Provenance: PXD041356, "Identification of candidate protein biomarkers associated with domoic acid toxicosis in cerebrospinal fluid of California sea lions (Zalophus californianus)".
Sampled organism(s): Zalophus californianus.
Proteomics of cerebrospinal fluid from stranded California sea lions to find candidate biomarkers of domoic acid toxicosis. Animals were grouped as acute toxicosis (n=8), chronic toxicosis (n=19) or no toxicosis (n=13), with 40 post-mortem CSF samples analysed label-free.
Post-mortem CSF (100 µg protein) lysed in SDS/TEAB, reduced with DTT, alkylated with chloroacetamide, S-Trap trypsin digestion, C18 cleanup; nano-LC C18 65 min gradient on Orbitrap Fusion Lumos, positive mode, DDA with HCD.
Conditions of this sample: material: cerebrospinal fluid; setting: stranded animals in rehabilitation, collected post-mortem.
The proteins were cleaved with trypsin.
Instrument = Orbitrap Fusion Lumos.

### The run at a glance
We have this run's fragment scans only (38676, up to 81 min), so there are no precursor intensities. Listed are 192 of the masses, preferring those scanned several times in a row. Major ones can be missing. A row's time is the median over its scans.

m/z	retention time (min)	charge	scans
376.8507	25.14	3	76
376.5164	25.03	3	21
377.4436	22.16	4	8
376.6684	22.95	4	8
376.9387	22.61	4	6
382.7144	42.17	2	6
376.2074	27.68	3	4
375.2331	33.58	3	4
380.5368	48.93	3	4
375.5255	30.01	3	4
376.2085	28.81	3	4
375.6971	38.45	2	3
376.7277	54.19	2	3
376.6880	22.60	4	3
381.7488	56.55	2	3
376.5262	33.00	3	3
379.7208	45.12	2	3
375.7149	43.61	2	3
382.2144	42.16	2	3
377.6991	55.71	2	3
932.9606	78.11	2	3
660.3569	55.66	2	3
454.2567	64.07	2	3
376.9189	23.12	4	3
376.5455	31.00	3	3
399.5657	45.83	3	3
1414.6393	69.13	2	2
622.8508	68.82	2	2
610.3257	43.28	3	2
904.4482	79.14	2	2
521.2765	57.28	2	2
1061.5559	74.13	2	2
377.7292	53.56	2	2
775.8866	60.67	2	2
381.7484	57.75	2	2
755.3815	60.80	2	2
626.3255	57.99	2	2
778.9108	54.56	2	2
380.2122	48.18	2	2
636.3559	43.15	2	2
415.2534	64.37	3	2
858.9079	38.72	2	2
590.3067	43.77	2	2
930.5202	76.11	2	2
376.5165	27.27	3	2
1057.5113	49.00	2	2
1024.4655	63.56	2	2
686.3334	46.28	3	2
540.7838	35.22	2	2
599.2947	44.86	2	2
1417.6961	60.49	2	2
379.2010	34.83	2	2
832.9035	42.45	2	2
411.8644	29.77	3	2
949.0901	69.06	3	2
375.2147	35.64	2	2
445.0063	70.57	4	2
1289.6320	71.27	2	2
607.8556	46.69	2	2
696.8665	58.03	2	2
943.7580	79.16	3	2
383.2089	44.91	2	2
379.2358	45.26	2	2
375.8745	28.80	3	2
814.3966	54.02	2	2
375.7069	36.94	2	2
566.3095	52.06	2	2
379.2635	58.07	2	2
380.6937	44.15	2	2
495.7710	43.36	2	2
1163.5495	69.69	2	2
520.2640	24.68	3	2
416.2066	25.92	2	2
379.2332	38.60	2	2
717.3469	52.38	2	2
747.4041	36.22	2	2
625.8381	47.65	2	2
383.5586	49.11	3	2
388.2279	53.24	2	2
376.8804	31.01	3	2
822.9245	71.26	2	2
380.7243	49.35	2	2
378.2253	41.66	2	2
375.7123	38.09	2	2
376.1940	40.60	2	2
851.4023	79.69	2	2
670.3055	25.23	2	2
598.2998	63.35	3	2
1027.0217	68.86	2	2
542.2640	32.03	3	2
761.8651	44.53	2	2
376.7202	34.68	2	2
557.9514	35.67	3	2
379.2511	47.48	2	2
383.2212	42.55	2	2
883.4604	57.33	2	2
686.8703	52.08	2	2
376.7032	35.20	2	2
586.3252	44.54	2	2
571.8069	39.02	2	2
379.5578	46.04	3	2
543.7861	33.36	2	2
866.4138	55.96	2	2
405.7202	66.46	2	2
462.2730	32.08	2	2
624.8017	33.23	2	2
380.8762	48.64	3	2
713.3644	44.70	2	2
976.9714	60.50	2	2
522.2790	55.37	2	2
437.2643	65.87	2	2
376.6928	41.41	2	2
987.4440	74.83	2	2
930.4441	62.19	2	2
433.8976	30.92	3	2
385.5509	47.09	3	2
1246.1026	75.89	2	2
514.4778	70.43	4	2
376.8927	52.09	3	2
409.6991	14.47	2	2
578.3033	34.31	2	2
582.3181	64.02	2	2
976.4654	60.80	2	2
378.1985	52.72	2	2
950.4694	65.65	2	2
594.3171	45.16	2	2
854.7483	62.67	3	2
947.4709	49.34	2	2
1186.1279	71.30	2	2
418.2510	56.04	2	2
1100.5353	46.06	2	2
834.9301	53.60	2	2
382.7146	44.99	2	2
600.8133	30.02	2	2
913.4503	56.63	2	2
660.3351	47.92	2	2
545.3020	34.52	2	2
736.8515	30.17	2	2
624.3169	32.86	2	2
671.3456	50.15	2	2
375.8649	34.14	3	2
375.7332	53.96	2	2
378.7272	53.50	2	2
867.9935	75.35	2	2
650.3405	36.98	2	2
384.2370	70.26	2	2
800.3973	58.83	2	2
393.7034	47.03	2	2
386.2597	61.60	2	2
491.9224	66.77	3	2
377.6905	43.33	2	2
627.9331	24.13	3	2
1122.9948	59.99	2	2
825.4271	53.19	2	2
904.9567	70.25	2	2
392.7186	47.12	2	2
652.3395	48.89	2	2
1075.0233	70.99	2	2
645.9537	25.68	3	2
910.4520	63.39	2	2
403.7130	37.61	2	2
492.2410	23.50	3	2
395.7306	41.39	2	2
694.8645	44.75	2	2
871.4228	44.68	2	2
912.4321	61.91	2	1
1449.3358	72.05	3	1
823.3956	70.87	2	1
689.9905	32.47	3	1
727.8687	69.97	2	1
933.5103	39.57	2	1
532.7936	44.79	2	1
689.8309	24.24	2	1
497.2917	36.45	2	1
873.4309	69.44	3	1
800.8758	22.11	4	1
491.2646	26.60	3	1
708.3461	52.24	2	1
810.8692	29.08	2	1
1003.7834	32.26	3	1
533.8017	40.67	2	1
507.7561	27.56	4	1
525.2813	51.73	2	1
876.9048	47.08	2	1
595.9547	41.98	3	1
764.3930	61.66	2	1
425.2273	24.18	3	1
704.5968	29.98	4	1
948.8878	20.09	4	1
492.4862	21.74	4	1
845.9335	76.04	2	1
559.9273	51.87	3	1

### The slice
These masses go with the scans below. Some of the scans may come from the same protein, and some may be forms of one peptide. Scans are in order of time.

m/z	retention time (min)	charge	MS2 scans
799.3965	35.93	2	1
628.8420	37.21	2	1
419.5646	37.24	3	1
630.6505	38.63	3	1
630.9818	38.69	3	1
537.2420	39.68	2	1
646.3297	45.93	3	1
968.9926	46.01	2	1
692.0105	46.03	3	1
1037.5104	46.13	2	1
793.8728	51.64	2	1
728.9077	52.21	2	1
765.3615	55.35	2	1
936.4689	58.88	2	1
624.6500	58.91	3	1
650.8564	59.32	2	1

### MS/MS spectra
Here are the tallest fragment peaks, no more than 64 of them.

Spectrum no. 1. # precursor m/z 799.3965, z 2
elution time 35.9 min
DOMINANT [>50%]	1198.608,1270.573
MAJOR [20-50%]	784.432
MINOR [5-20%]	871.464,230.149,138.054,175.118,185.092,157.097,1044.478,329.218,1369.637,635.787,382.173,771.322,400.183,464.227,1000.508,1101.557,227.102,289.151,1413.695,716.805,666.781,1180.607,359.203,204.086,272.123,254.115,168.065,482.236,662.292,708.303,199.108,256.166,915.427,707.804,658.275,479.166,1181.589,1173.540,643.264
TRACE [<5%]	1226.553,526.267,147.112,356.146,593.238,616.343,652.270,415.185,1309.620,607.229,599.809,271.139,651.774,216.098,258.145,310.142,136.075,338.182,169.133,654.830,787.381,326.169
Peak annotations:
| m/z | ion |
|---|---|
| 175.118 | y1 |
| 359.203 | y3 |
| 616.343 | y6 |
| 784.432 | y8 |
| 871.464 | y9 |
| 1000.508 | y10 |
| 1101.557 | y11 |
| 1198.608 | y12 |
| 599.809 | y12 2+ |
| 1413.695 | y14 |
| 185.092 | b2 |
| 272.123 | b3 |
| 400.183 | b4 |
| 1180.607 | y12-H2O |
| 1181.589 | y12-NH3 |
| 654.830 | y13-H2O 2+ |
| 254.115 | b3-H2O |
| 382.173 | b4-H2O |
| 157.097 | a2 |
| 199.108 | internal PT |
| 216.098 | internal SQ |
| 258.145 | internal GSL |
| 415.185 | internal PTES |
Peptide: SPSQPTESPAGSLPSR
Confidence: near certain, 99%

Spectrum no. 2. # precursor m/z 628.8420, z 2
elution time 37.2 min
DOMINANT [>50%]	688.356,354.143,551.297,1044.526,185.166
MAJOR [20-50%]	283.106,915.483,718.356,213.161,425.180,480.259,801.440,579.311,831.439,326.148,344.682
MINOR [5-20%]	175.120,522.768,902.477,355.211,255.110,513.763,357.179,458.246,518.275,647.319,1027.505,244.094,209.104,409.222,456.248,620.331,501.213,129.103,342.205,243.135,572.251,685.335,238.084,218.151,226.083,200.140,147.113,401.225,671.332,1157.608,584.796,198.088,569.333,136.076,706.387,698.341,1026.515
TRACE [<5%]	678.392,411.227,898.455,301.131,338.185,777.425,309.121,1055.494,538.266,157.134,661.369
Peak annotations:
| m/z | ion |
|---|---|
| 175.120 | y1 |
| 338.185 | y2 |
| 409.222 | y3 |
| 480.259 | y4 |
| 551.297 | y5 |
| 688.356 | y6 |
| 344.682 | y6 2+ |
| 801.440 | y7 |
| 401.225 | y7 2+ |
| 915.483 | y8 |
| 458.246 | y8 2+ |
| 1044.526 | y9 |
| 522.768 | y9 2+ |
| 1157.608 | y10 |
| 579.311 | y10 2+ |
| 213.161 | b2 |
| 342.205 | b3 |
| 456.248 | b4 |
| 569.333 | b5 |
| 706.387 | b6 |
| 777.425 | b7 |
| 671.332 | y6-NH3 |
| 898.455 | y8-NH3 |
| 1026.515 | y9-H2O |
| 1027.505 | y9-NH3 |
| 513.763 | y9-H2O 2+ |
| 831.439 | b8-NH3 |
| 902.477 | b9-NH3 |
| 185.166 | a2 |
| 678.392 | a6 |
| 620.331 | prec-NH3 2+ |
| 209.104 | internal HA |
| 226.083 | internal EN-H2O |
| 243.135 | internal LE |
| 244.094 | internal EN |
| 357.179 | internal LEN |
| 136.076 | imm(Y) |
Peptide: VLENLHAAAYR
Confidence: near certain, 99%

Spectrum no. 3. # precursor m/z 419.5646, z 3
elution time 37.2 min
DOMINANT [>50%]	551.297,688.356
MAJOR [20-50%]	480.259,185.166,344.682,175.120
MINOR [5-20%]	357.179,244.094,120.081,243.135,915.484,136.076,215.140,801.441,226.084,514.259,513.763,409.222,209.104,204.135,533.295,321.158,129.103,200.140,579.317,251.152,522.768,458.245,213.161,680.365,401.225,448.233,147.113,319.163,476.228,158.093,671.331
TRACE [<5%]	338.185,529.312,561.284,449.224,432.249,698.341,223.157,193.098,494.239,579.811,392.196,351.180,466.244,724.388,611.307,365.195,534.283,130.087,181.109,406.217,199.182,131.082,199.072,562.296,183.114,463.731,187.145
The same neutral mass as scan 2, in a different charge state and at about the same time. The peaks in common include scan 2's y5, y6, y6 2+, y7, y7 2+, y8, y8 2+ and y9 2+.
Peak annotations:
| m/z | ion |
|---|---|
| 175.120 | y1 |
| 338.185 | y2 |
| 409.222 | y3 |
| 480.259 | y4 |
| 551.297 | y5 |
| 688.356 | y6 |
| 344.682 | y6 2+ |
| 801.441 | y7 |
| 401.225 | y7 2+ |
| 915.484 | y8 |
| 458.245 | y8 2+ |
| 522.768 | y9 2+ |
| 213.161 | b2 |
| 158.093 | y1-NH3 |
| 321.158 | y2-NH3 |
| 392.196 | y3-NH3 |
| 671.331 | y6-NH3 |
| 513.763 | y9-H2O 2+ |
| 514.259 | y9-NH3 2+ |
| 185.166 | a2 |
| 181.109 | internal HA-CO |
| 209.104 | internal HA |
| 215.140 | internal LE-CO |
| 223.157 | internal LH-CO |
| 226.084 | internal EN-H2O |
| 243.135 | internal LE |
| 244.094 | internal EN |
| 251.152 | internal LH |
| 351.180 | internal HAAA |
| 357.179 | internal LEN |
| 365.195 | internal NLH |
| 494.239 | internal ENLH |
| 136.076 | imm(Y) |
Peptide: VLENLHAAAYR
Confidence: near certain, 99%

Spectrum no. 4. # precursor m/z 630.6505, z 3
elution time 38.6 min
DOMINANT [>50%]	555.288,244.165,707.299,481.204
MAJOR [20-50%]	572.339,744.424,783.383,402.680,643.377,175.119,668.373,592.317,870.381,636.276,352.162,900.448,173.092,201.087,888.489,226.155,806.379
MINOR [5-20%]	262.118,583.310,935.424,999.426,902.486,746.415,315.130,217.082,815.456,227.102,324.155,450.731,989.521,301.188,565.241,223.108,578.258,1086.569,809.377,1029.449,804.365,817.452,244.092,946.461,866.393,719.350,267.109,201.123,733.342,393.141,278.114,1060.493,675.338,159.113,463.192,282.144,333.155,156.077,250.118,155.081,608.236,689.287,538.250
Peak annotations:
| m/z | ion |
|---|---|
| 244.165 | y2 |
| 572.339 | y6 |
| 643.377 | y7 |
| 744.424 | y8 |
| 815.456 | y9 |
| 902.486 | y10 |
| 989.521 | y11 |
| 1086.569 | y12 |
| 592.317 | y13 2+ |
| 352.162 | b3 |
| 481.204 | b4 |
| 578.258 | b5 |
| 707.299 | b6 |
| 402.680 | b7 2+ |
| 226.155 | y2-H2O |
| 583.310 | y13-H2O 2+ |
| 463.192 | b4-H2O |
| 689.287 | b6-H2O |
| 565.241 | b11-NH3 2+ |
| 155.081 | internal AT-H2O |
| 173.092 | internal AT |
| 201.123 | internal SL |
| 227.102 | internal EP |
| 267.109 | internal HE |
| 282.144 | internal PPS |
| 324.155 | internal PEP |
Peptide: VN[+0.9840]HEPEPPSSATAGASLPK
Confidence: very likely, 95%

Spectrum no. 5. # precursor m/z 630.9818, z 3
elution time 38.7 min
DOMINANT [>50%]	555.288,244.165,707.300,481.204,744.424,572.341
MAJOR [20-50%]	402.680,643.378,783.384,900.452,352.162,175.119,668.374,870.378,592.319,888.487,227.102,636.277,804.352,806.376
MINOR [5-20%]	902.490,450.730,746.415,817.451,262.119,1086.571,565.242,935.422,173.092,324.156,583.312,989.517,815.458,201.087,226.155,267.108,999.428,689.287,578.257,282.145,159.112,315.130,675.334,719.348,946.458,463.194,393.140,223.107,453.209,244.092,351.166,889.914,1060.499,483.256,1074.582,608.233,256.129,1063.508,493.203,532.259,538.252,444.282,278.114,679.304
Peak annotations:
| m/z | ion |
|---|---|
| 244.165 | y2 |
| 444.282 | y4 |
| 572.341 | y6 |
| 643.378 | y7 |
| 744.424 | y8 |
| 815.458 | y9 |
| 902.490 | y10 |
| 989.517 | y11 |
| 1086.571 | y12 |
| 592.319 | y13 2+ |
| 352.162 | b3 |
| 481.204 | b4 |
| 578.257 | b5 |
| 707.300 | b6 |
| 804.352 | b7 |
| 402.680 | b7 2+ |
| 226.155 | y2-H2O |
| 583.312 | y13-H2O 2+ |
| 463.194 | b4-H2O |
| 689.287 | b6-H2O |
| 565.242 | b11-NH3 2+ |
| 679.304 | b14-H2O 2+ |
| 453.209 | a4 |
| 173.092 | internal AT |
| 227.102 | internal EP |
| 267.108 | internal HE |
| 282.145 | internal PPS |
| 324.156 | internal PEP |
| 493.203 | internal HEPE |
Peptide: VN[+0.9840]HEPEPPSSATAGASLPK selected as M+1
Confidence: very likely, 90%

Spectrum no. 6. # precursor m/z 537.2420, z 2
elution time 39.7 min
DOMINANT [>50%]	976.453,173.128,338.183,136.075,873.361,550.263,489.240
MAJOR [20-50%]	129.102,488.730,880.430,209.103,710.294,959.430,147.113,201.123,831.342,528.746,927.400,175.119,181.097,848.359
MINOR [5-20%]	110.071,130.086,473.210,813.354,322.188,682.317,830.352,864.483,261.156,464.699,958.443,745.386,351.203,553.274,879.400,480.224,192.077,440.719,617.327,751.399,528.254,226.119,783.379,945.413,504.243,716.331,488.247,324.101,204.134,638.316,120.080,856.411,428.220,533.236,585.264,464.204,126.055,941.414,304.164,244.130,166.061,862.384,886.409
Peak annotations:
| m/z | ion |
|---|---|
| 175.119 | y1 |
| 338.183 | y2 |
| 550.263 | y4 |
| 710.294 | y5 |
| 873.361 | y6 |
| 201.123 | b2 |
| 533.236 | y4-NH3 |
| 173.128 | a2 |
| 136.075 | imm(Y) |
Peptide: SLYC[+57.0215]PDYR
Confidence: near certain, 99%

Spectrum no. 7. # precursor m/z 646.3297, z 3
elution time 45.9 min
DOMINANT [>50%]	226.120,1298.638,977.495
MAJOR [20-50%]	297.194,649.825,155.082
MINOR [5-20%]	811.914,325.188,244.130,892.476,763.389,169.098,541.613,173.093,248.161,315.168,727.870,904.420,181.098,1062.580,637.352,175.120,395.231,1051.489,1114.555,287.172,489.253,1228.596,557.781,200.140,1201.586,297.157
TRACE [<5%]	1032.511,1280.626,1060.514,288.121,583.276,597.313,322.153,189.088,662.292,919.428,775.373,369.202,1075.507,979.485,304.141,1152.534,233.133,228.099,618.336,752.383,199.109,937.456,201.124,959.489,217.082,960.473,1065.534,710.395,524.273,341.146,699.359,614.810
Peak annotations:
| m/z | ion |
|---|---|
| 248.161 | y2 |
| 395.231 | y3 |
| 524.273 | y4 |
| 637.352 | y5 |
| 752.383 | y6 |
| 977.495 | y8 |
| 489.253 | y8 2+ |
| 1114.555 | y9 |
| 557.781 | y9 2+ |
| 1201.586 | y10 |
| 1298.638 | y11 |
| 649.825 | y11 2+ |
| 699.359 | y12 2+ |
| 727.870 | y13 2+ |
| 763.389 | y14 2+ |
| 811.914 | y15 2+ |
| 173.093 | b2 |
| 244.130 | b3 |
| 315.168 | b4 |
| 959.489 | y8-H2O |
| 1280.626 | y11-H2O |
| 155.082 | b2-H2O |
| 226.120 | b3-H2O |
| 297.157 | b4-H2O |
| 287.172 | a4 |
| 169.098 | internal AP |
| 304.141 | internal PSH-H2O |
| 322.153 | internal PSH |
| 325.188 | internal PAGV |
| 341.146 | internal PQD |
| 583.276 | internal PQDLE |
| 662.292 | internal PSHPQD |
Peptide: ATAAPAGVPSHPQDLEFTK
Confidence: near certain, 99%

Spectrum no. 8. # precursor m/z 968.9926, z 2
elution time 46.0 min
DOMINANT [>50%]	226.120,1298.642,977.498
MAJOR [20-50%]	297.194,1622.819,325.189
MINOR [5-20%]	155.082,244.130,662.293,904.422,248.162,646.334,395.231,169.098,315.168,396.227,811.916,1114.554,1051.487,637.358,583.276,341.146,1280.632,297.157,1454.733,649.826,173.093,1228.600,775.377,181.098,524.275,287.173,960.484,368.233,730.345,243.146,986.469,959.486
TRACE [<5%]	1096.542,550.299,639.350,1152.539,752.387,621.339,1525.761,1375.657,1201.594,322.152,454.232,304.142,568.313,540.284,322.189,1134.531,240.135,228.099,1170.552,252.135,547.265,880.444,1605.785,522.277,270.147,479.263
The same neutral mass as scan 7, at another charge and at about the same time. Recurring here: that scan's y5, y6, y8, y9, y10, y11, y11 2+ and y15 2+.
Peak annotations:
| m/z | ion |
|---|---|
| 248.162 | y2 |
| 395.231 | y3 |
| 524.275 | y4 |
| 637.358 | y5 |
| 752.387 | y6 |
| 880.444 | y7 |
| 977.498 | y8 |
| 1114.554 | y9 |
| 1201.594 | y10 |
| 1298.642 | y11 |
| 649.826 | y11 2+ |
| 1454.733 | y13 |
| 1525.761 | y14 |
| 1622.819 | y15 |
| 811.916 | y15 2+ |
| 173.093 | b2 |
| 244.130 | b3 |
| 315.168 | b4 |
| 540.284 | b7 |
| 639.350 | b8 |
| 959.486 | y8-H2O |
| 1096.542 | y9-H2O |
| 1280.632 | y11-H2O |
| 1605.785 | y15-NH3 |
| 155.082 | b2-H2O |
| 226.120 | b3-H2O |
| 297.157 | b4-H2O |
| 621.339 | b8-H2O |
| 287.173 | a4 |
| 169.098 | internal AP |
| 240.135 | internal AAP |
| 304.142 | internal PSH-H2O |
| 322.152 | internal PSH |
| 325.189 | internal PAGV |
| 341.146 | internal PQD |
| 454.232 | internal PQDL |
| 547.265 | internal PSHPQ |
| 583.276 | internal PQDLE |
| 662.293 | internal PSHPQD |
| 730.345 | internal PQDLEF |
| 960.484 | y8-H2O M+1 |
Peptide: ATAAPAGVPSHPQDLEFTK
Confidence: near certain, 99%

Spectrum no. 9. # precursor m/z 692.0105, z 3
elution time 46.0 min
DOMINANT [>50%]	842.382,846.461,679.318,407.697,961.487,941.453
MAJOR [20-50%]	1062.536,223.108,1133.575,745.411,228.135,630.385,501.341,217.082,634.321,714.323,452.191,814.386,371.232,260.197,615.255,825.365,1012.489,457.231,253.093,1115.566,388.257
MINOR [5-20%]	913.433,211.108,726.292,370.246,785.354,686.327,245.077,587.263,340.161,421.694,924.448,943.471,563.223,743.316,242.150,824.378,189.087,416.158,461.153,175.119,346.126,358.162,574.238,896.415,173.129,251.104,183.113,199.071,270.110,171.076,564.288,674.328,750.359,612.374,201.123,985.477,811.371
Peak annotations:
| m/z | ion |
|---|---|
| 260.197 | y2 |
| 388.257 | y3 |
| 501.341 | y4 |
| 630.385 | y5 |
| 745.411 | y6 |
| 846.461 | y7 |
| 961.487 | y8 |
| 1062.536 | y9 |
| 1133.575 | y10 |
| 228.135 | b2 |
| 564.288 | b5 |
| 679.318 | b6 |
| 340.161 | b6 2+ |
| 842.382 | b7 |
| 421.694 | b7 2+ |
| 941.453 | b8 |
| 1012.489 | b9 |
| 370.246 | y3-H2O |
| 371.232 | y3-NH3 |
| 612.374 | y5-H2O |
| 943.471 | y8-H2O |
| 1115.566 | y10-H2O |
| 211.108 | b2-NH3 |
| 824.378 | b7-H2O |
| 814.386 | a7 |
| 189.087 | internal TD-CO |
| 199.071 | internal TD-H2O |
| 217.082 | internal TD |
| 242.150 | internal LQ |
| 245.077 | internal DE |
| 253.093 | internal HD |
| 346.126 | internal TDE |
| 358.162 | internal DEL |
| 416.158 | internal HDY |
| 452.191 | internal AQHD |
| 461.153 | internal DTDE |
Peptide: VQAQHDYVATDTDELQLK
Confidence: near certain, 99%

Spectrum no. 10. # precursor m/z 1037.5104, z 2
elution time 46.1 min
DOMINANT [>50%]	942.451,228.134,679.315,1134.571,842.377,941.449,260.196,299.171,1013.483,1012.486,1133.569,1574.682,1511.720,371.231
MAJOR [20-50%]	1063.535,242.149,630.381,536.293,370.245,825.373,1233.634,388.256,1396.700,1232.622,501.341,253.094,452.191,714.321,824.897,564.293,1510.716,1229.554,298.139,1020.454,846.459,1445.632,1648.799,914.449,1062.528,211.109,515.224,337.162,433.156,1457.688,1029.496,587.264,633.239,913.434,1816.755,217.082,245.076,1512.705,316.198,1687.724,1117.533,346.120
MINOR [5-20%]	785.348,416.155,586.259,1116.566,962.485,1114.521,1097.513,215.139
The same neutral mass as scan 9, at another charge and at about the same time. Recurring here: that scan's b9, y2, y3, y4, y5, y7, y9 and y10.
Peak annotations:
| m/z | ion |
|---|---|
| 260.196 | y2 |
| 388.256 | y3 |
| 501.341 | y4 |
| 630.381 | y5 |
| 846.459 | y7 |
| 1062.528 | y9 |
| 1133.569 | y10 |
| 1510.716 | y13 |
| 228.134 | b2 |
| 299.171 | b3 |
| 564.293 | b5 |
| 679.315 | b6 |
| 842.377 | b7 |
| 941.449 | b8 |
| 1012.486 | b9 |
| 370.245 | y3-H2O |
| 371.231 | y3-NH3 |
| 211.109 | b2-NH3 |
| 536.293 | a5 |
| 217.082 | internal TD |
| 242.149 | internal LQ |
| 245.076 | internal DE |
| 253.094 | internal HD |
| 337.162 | internal AQH |
| 416.155 | internal HDY |
| 433.156 | internal TDTD |
| 452.191 | internal AQHD |
| 515.224 | internal HDYV |
| 1013.483 | b9 M+1 |
| 1511.720 | y13 M+1 |
Peptide: VQAQHDYVATDTDELQLK
Confidence: near certain, 99%

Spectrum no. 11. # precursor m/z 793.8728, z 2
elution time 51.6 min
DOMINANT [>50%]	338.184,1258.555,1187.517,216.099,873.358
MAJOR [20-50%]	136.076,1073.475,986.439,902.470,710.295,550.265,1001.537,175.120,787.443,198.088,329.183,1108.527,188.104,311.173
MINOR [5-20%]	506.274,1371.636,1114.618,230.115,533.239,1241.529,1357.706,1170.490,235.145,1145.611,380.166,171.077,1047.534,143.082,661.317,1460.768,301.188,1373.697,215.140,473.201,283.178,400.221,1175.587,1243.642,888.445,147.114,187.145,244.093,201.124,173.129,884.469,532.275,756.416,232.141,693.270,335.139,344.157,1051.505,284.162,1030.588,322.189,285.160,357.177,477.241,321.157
Compared with scan 6, this peptide measures about 513.26 Da heavier. Shared peaks include that scan's y1, y2, y4, y5 and y6.
Peak annotations:
| m/z | ion |
|---|---|
| 175.120 | y1 |
| 338.184 | y2 |
| 550.265 | y4 |
| 710.295 | y5 |
| 873.358 | y6 |
| 986.439 | y7 |
| 1073.475 | y8 |
| 1187.517 | y9 |
| 1258.555 | y10 |
| 1371.636 | y11 |
| 216.099 | b2 |
| 329.183 | b3 |
| 400.221 | b4 |
| 321.157 | y2-NH3 |
| 533.239 | y4-NH3 |
| 693.270 | y5-NH3 |
| 1170.490 | y9-NH3 |
| 1241.529 | y10-NH3 |
| 198.088 | b2-H2O |
| 311.173 | b3-H2O |
| 188.104 | a2 |
| 301.188 | a3 |
| 173.129 | internal SL-CO |
| 187.145 | internal TL-CO |
| 201.124 | internal SL |
| 215.140 | internal TL |
| 136.076 | imm(Y) |
Peptide: NTLANSLYC[+57.0215]PDYR
Confidence: near certain, 99%

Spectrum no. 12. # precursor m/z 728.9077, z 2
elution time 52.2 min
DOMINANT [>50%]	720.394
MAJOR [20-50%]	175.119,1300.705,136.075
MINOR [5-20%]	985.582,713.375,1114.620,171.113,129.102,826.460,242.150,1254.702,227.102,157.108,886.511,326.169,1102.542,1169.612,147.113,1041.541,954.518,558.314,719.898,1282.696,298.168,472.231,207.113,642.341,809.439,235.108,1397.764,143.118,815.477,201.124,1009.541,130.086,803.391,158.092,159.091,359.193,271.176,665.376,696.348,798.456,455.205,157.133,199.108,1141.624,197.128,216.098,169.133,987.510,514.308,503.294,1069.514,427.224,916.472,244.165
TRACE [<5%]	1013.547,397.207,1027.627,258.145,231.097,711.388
Peak annotations:
| m/z | ion |
|---|---|
| 175.119 | y1 |
| 503.294 | y4 |
| 815.477 | y7 |
| 886.511 | y8 |
| 985.582 | y9 |
| 1114.620 | y10 |
| 1300.705 | y11 |
| 472.231 | b3 |
| 642.341 | b5 |
| 713.375 | b6 |
| 826.460 | b7 |
| 954.518 | b8 |
| 1041.541 | b9 |
| 1169.612 | b10 |
| 1282.696 | b11 |
| 157.108 | y1-H2O |
| 158.092 | y1-NH3 |
| 271.176 | y2-NH3 |
| 798.456 | y7-NH3 |
| 455.205 | b3-NH3 |
| 696.348 | b6-NH3 |
| 809.439 | b7-NH3 |
| 1254.702 | a11 |
| 719.898 | prec-H2O 2+ |
| 720.394 | prec-NH3 2+ |
| 143.118 | internal VA-CO |
| 171.113 | internal VA |
| 216.098 | internal QS |
| 242.150 | internal LQ |
| 159.091 | imm(W) |
Peptide: RWEVAALQSQLR
Confidence: near certain, 99%

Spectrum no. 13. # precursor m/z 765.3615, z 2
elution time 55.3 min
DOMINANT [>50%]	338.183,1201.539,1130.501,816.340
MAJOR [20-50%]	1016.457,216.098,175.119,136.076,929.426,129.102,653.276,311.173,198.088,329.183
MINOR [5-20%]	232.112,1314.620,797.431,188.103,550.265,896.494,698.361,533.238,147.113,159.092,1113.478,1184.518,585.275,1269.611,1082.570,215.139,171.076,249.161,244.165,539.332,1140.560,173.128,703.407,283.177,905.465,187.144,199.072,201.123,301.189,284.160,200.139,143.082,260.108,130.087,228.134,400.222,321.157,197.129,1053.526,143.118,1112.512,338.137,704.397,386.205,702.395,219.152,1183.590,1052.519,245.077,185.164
Relative to scan 11, the neutral mass is about 57.02 Da lighter. Recurring here: that scan's b2, b3, b4, y1, y2 and y4. Shifted by that mass: that scan's y5 to 653.276, y6 to 816.340, y7 to 929.426, y8 to 1016.457, y9 to 1130.501.
Peak annotations:
| m/z | ion |
|---|---|
| 175.119 | y1 |
| 338.183 | y2 |
| 550.265 | y4 |
| 653.276 | y5 |
| 816.340 | y6 |
| 929.426 | y7 |
| 1016.457 | y8 |
| 1130.501 | y9 |
| 1201.539 | y10 |
| 1314.620 | y11 |
| 216.098 | b2 |
| 329.183 | b3 |
| 400.222 | b4 |
| 321.157 | y2-NH3 |
| 533.238 | y4-NH3 |
| 1113.478 | y9-NH3 |
| 1184.518 | y10-NH3 |
| 198.088 | b2-H2O |
| 199.072 | b2-NH3 |
| 311.173 | b3-H2O |
| 188.103 | a2 |
| 301.189 | a3 |
| 173.128 | internal SL-CO |
| 187.144 | internal TL-CO |
| 197.129 | internal TL-H2O |
| 201.123 | internal SL |
| 215.139 | internal TL |
| 386.205 | internal LANS |
| 136.076 | imm(Y) |
Peptide: NTLANSLYCPDYR
Confidence: near certain, 99%

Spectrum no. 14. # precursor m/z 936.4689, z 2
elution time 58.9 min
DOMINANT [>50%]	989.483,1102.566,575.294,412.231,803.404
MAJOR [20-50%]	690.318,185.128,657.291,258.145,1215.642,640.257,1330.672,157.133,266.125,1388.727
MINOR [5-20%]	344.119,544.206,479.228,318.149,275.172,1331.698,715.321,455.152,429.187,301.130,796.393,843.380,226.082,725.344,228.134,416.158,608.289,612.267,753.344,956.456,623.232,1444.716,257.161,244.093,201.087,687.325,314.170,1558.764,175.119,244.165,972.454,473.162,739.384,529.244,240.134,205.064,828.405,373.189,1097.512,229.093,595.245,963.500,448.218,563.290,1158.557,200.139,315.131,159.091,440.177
Peak annotations:
| m/z | ion |
|---|---|
| 275.172 | y2 |
| 412.231 | y3 |
| 575.294 | y4 |
| 690.318 | y5 |
| 803.404 | y6 |
| 989.483 | y7 |
| 1102.566 | y8 |
| 1215.642 | y9 |
| 1330.672 | y10 |
| 1444.716 | y11 |
| 1558.764 | y12 |
| 185.128 | b2 |
| 314.170 | b3 |
| 657.291 | b6 |
| 257.161 | y2-H2O |
| 258.145 | y2-NH3 |
| 972.454 | y7-NH3 |
| 640.257 | b6-NH3 |
| 753.344 | b7-NH3 |
| 157.133 | a2 |
| 201.087 | internal AE |
| 226.082 | internal EN-H2O |
| 229.093 | internal NN |
| 244.093 | internal EN |
| 266.125 | internal HQ |
| 301.130 | internal YH |
| 315.131 | internal AEN |
| 344.119 | internal NND |
| 416.158 | internal DYH |
| 429.187 | internal YHQ |
| 473.162 | internal ENND |
| 529.244 | internal LDYH |
| 159.091 | imm(W) |
Peptide: IAENNDLLWLDYHQK
Confidence: near certain, 99%
Likely also present: HTGPGILSM[+15.9949]ANAGPNTNGSQFFIC[+57.0215]TAK (3+), giving y4 479.228, b6 563.290, y6 739.384, y10 1158.557

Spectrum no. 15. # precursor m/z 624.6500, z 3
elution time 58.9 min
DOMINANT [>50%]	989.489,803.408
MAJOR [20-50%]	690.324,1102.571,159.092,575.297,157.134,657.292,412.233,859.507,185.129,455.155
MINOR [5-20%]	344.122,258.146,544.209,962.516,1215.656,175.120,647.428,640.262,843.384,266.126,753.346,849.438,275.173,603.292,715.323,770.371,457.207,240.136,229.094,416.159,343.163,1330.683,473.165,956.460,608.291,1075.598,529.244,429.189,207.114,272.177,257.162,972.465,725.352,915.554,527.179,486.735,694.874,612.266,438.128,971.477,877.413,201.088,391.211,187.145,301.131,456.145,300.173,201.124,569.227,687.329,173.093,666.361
Same neutral mass as scan 14, in a different charge state and at about the same time. The peaks in common include scan 14's y3, y4, y5, y6, y7, y8, y9 and y10.
Peak annotations:
| m/z | ion |
|---|---|
| 275.173 | y2 |
| 412.233 | y3 |
| 575.297 | y4 |
| 690.324 | y5 |
| 803.408 | y6 |
| 989.489 | y7 |
| 1102.571 | y8 |
| 1215.656 | y9 |
| 1330.683 | y10 |
| 185.129 | b2 |
| 657.292 | b6 |
| 770.371 | b7 |
| 257.162 | y2-H2O |
| 258.146 | y2-NH3 |
| 971.477 | y7-H2O |
| 972.465 | y7-NH3 |
| 486.735 | y7-NH3 2+ |
| 640.262 | b6-NH3 |
| 753.346 | b7-NH3 |
| 157.134 | a2 |
| 173.093 | internal AE-CO |
| 201.088 | internal AE |
| 229.094 | internal NN |
| 266.126 | internal HQ |
| 272.177 | internal LW-CO |
| 300.173 | internal LW |
| 301.131 | internal YH |
| 343.163 | internal NDL |
| 344.122 | internal NND |
| 416.159 | internal DYH |
| 429.189 | internal YHQ |
| 457.207 | internal NNDL |
| 473.165 | internal ENND |
| 529.244 | internal LDYH |
| 159.092 | imm(W) |
Peptide: IAENNDLLWLDYHQK
Confidence: near certain, 99%
Likely also present: SFRPDFVLIR (2+), giving y1 175.120, b3 391.211, b5 603.292, y5 647.428, y7 859.507, b8 962.516, b9 1075.598

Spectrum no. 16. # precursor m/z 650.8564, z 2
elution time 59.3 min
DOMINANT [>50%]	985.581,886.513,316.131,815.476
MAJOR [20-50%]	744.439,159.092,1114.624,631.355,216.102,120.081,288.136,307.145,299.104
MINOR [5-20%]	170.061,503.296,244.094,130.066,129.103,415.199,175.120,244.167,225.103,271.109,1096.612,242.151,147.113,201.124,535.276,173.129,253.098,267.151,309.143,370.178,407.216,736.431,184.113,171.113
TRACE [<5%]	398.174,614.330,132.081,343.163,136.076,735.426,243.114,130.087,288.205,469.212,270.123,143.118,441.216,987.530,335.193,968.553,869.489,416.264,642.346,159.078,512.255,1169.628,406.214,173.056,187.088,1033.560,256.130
Against scan 12, this peptide measures about 156.10 Da lighter. Shared peaks include scan 12's y1, y4, y7, y8, y9 and y10. Moved by the same mass: scan 12's b3 to 316.131 (b2 here).
Peak annotations:
| m/z | ion |
|---|---|
| 175.120 | y1 |
| 288.205 | y2 |
| 416.264 | y3 |
| 503.296 | y4 |
| 631.355 | y5 |
| 744.439 | y6 |
| 815.476 | y7 |
| 886.513 | y8 |
| 985.581 | y9 |
| 1114.624 | y10 |
| 316.131 | b2 |
| 415.199 | b3 |
| 614.330 | y5-NH3 |
| 869.489 | y8-NH3 |
| 968.553 | y9-NH3 |
| 1096.612 | y10-H2O |
| 288.136 | a2 |
| 642.346 | prec-NH3 2+ |
| 143.118 | internal VA-CO |
| 171.113 | internal VA |
| 242.151 | internal LQ |
| 159.092 | imm(W) |
Peptide: WEVAALQSQLR
Confidence: near certain, 99%

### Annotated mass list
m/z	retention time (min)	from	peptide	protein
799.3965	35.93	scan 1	SPSQPTESPAGSLPSR	BIN1
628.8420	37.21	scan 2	VLENLHAAAYR	Cytochrome b-c1 complex subunit 2, mitochondrial (A0A6J2EFB9)
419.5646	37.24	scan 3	VLENLHAAAYR	Cytochrome b-c1 complex subunit 2, mitochondrial (A0A6J2EFB9)
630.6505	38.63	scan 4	VN[+0.9840]HEPEPPSSATAGASLPK	BIN1
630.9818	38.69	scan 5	VN[+0.9840]HEPEPPSSATAGASLPK selected as M+1	BIN1
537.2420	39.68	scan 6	SLYC[+57.0215]PDYR	Cytochrome b-c1 complex subunit 2, mitochondrial (A0A6J2EFB9)
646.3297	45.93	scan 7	ATAAPAGVPSHPQDLEFTK	Cytochrome b-c1 complex subunit 2, mitochondrial (A0A6J2EFB9)
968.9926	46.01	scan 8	ATAAPAGVPSHPQDLEFTK	Cytochrome b-c1 complex subunit 2, mitochondrial (A0A6J2EFB9)
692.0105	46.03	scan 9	VQAQHDYVATDTDELQLK	BIN1
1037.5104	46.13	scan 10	VQAQHDYVATDTDELQLK	BIN1
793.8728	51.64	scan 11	NTLANSLYC[+57.0215]PDYR	Cytochrome b-c1 complex subunit 2, mitochondrial (A0A6J2EFB9)
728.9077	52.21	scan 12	RWEVAALQSQLR	Cytochrome b-c1 complex subunit 2, mitochondrial (A0A6J2EFB9)
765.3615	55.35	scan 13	NTLANSLYCPDYR	Cytochrome b-c1 complex subunit 2, mitochondrial (A0A6J2EFB9)
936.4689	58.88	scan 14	IAENNDLLWLDYHQK	BIN1
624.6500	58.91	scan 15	IAENNDLLWLDYHQK	BIN1
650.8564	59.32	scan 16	WEVAALQSQLR	Cytochrome b-c1 complex subunit 2, mitochondrial (A0A6J2EFB9)

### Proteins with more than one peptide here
- Scans 1, 4, 5, 9, 10, 14 and 15: 4 peptides of Myc box-dependent-interacting protein 1 (BIN1, A0A6J2CNJ1). These scans cover residues 103-117, 313-347 and 439-456 of its 507 residues.
- Scans 2, 3, 6, 7, 8, 11, 12, 13 and 16: 6 peptides of Cytochrome b-c1 complex subunit 2, mitochondrial (LOC113932530, A0A6J2EFB9). These scans cover residues 24-42, 148-159 and 173-196 of its 453 residues.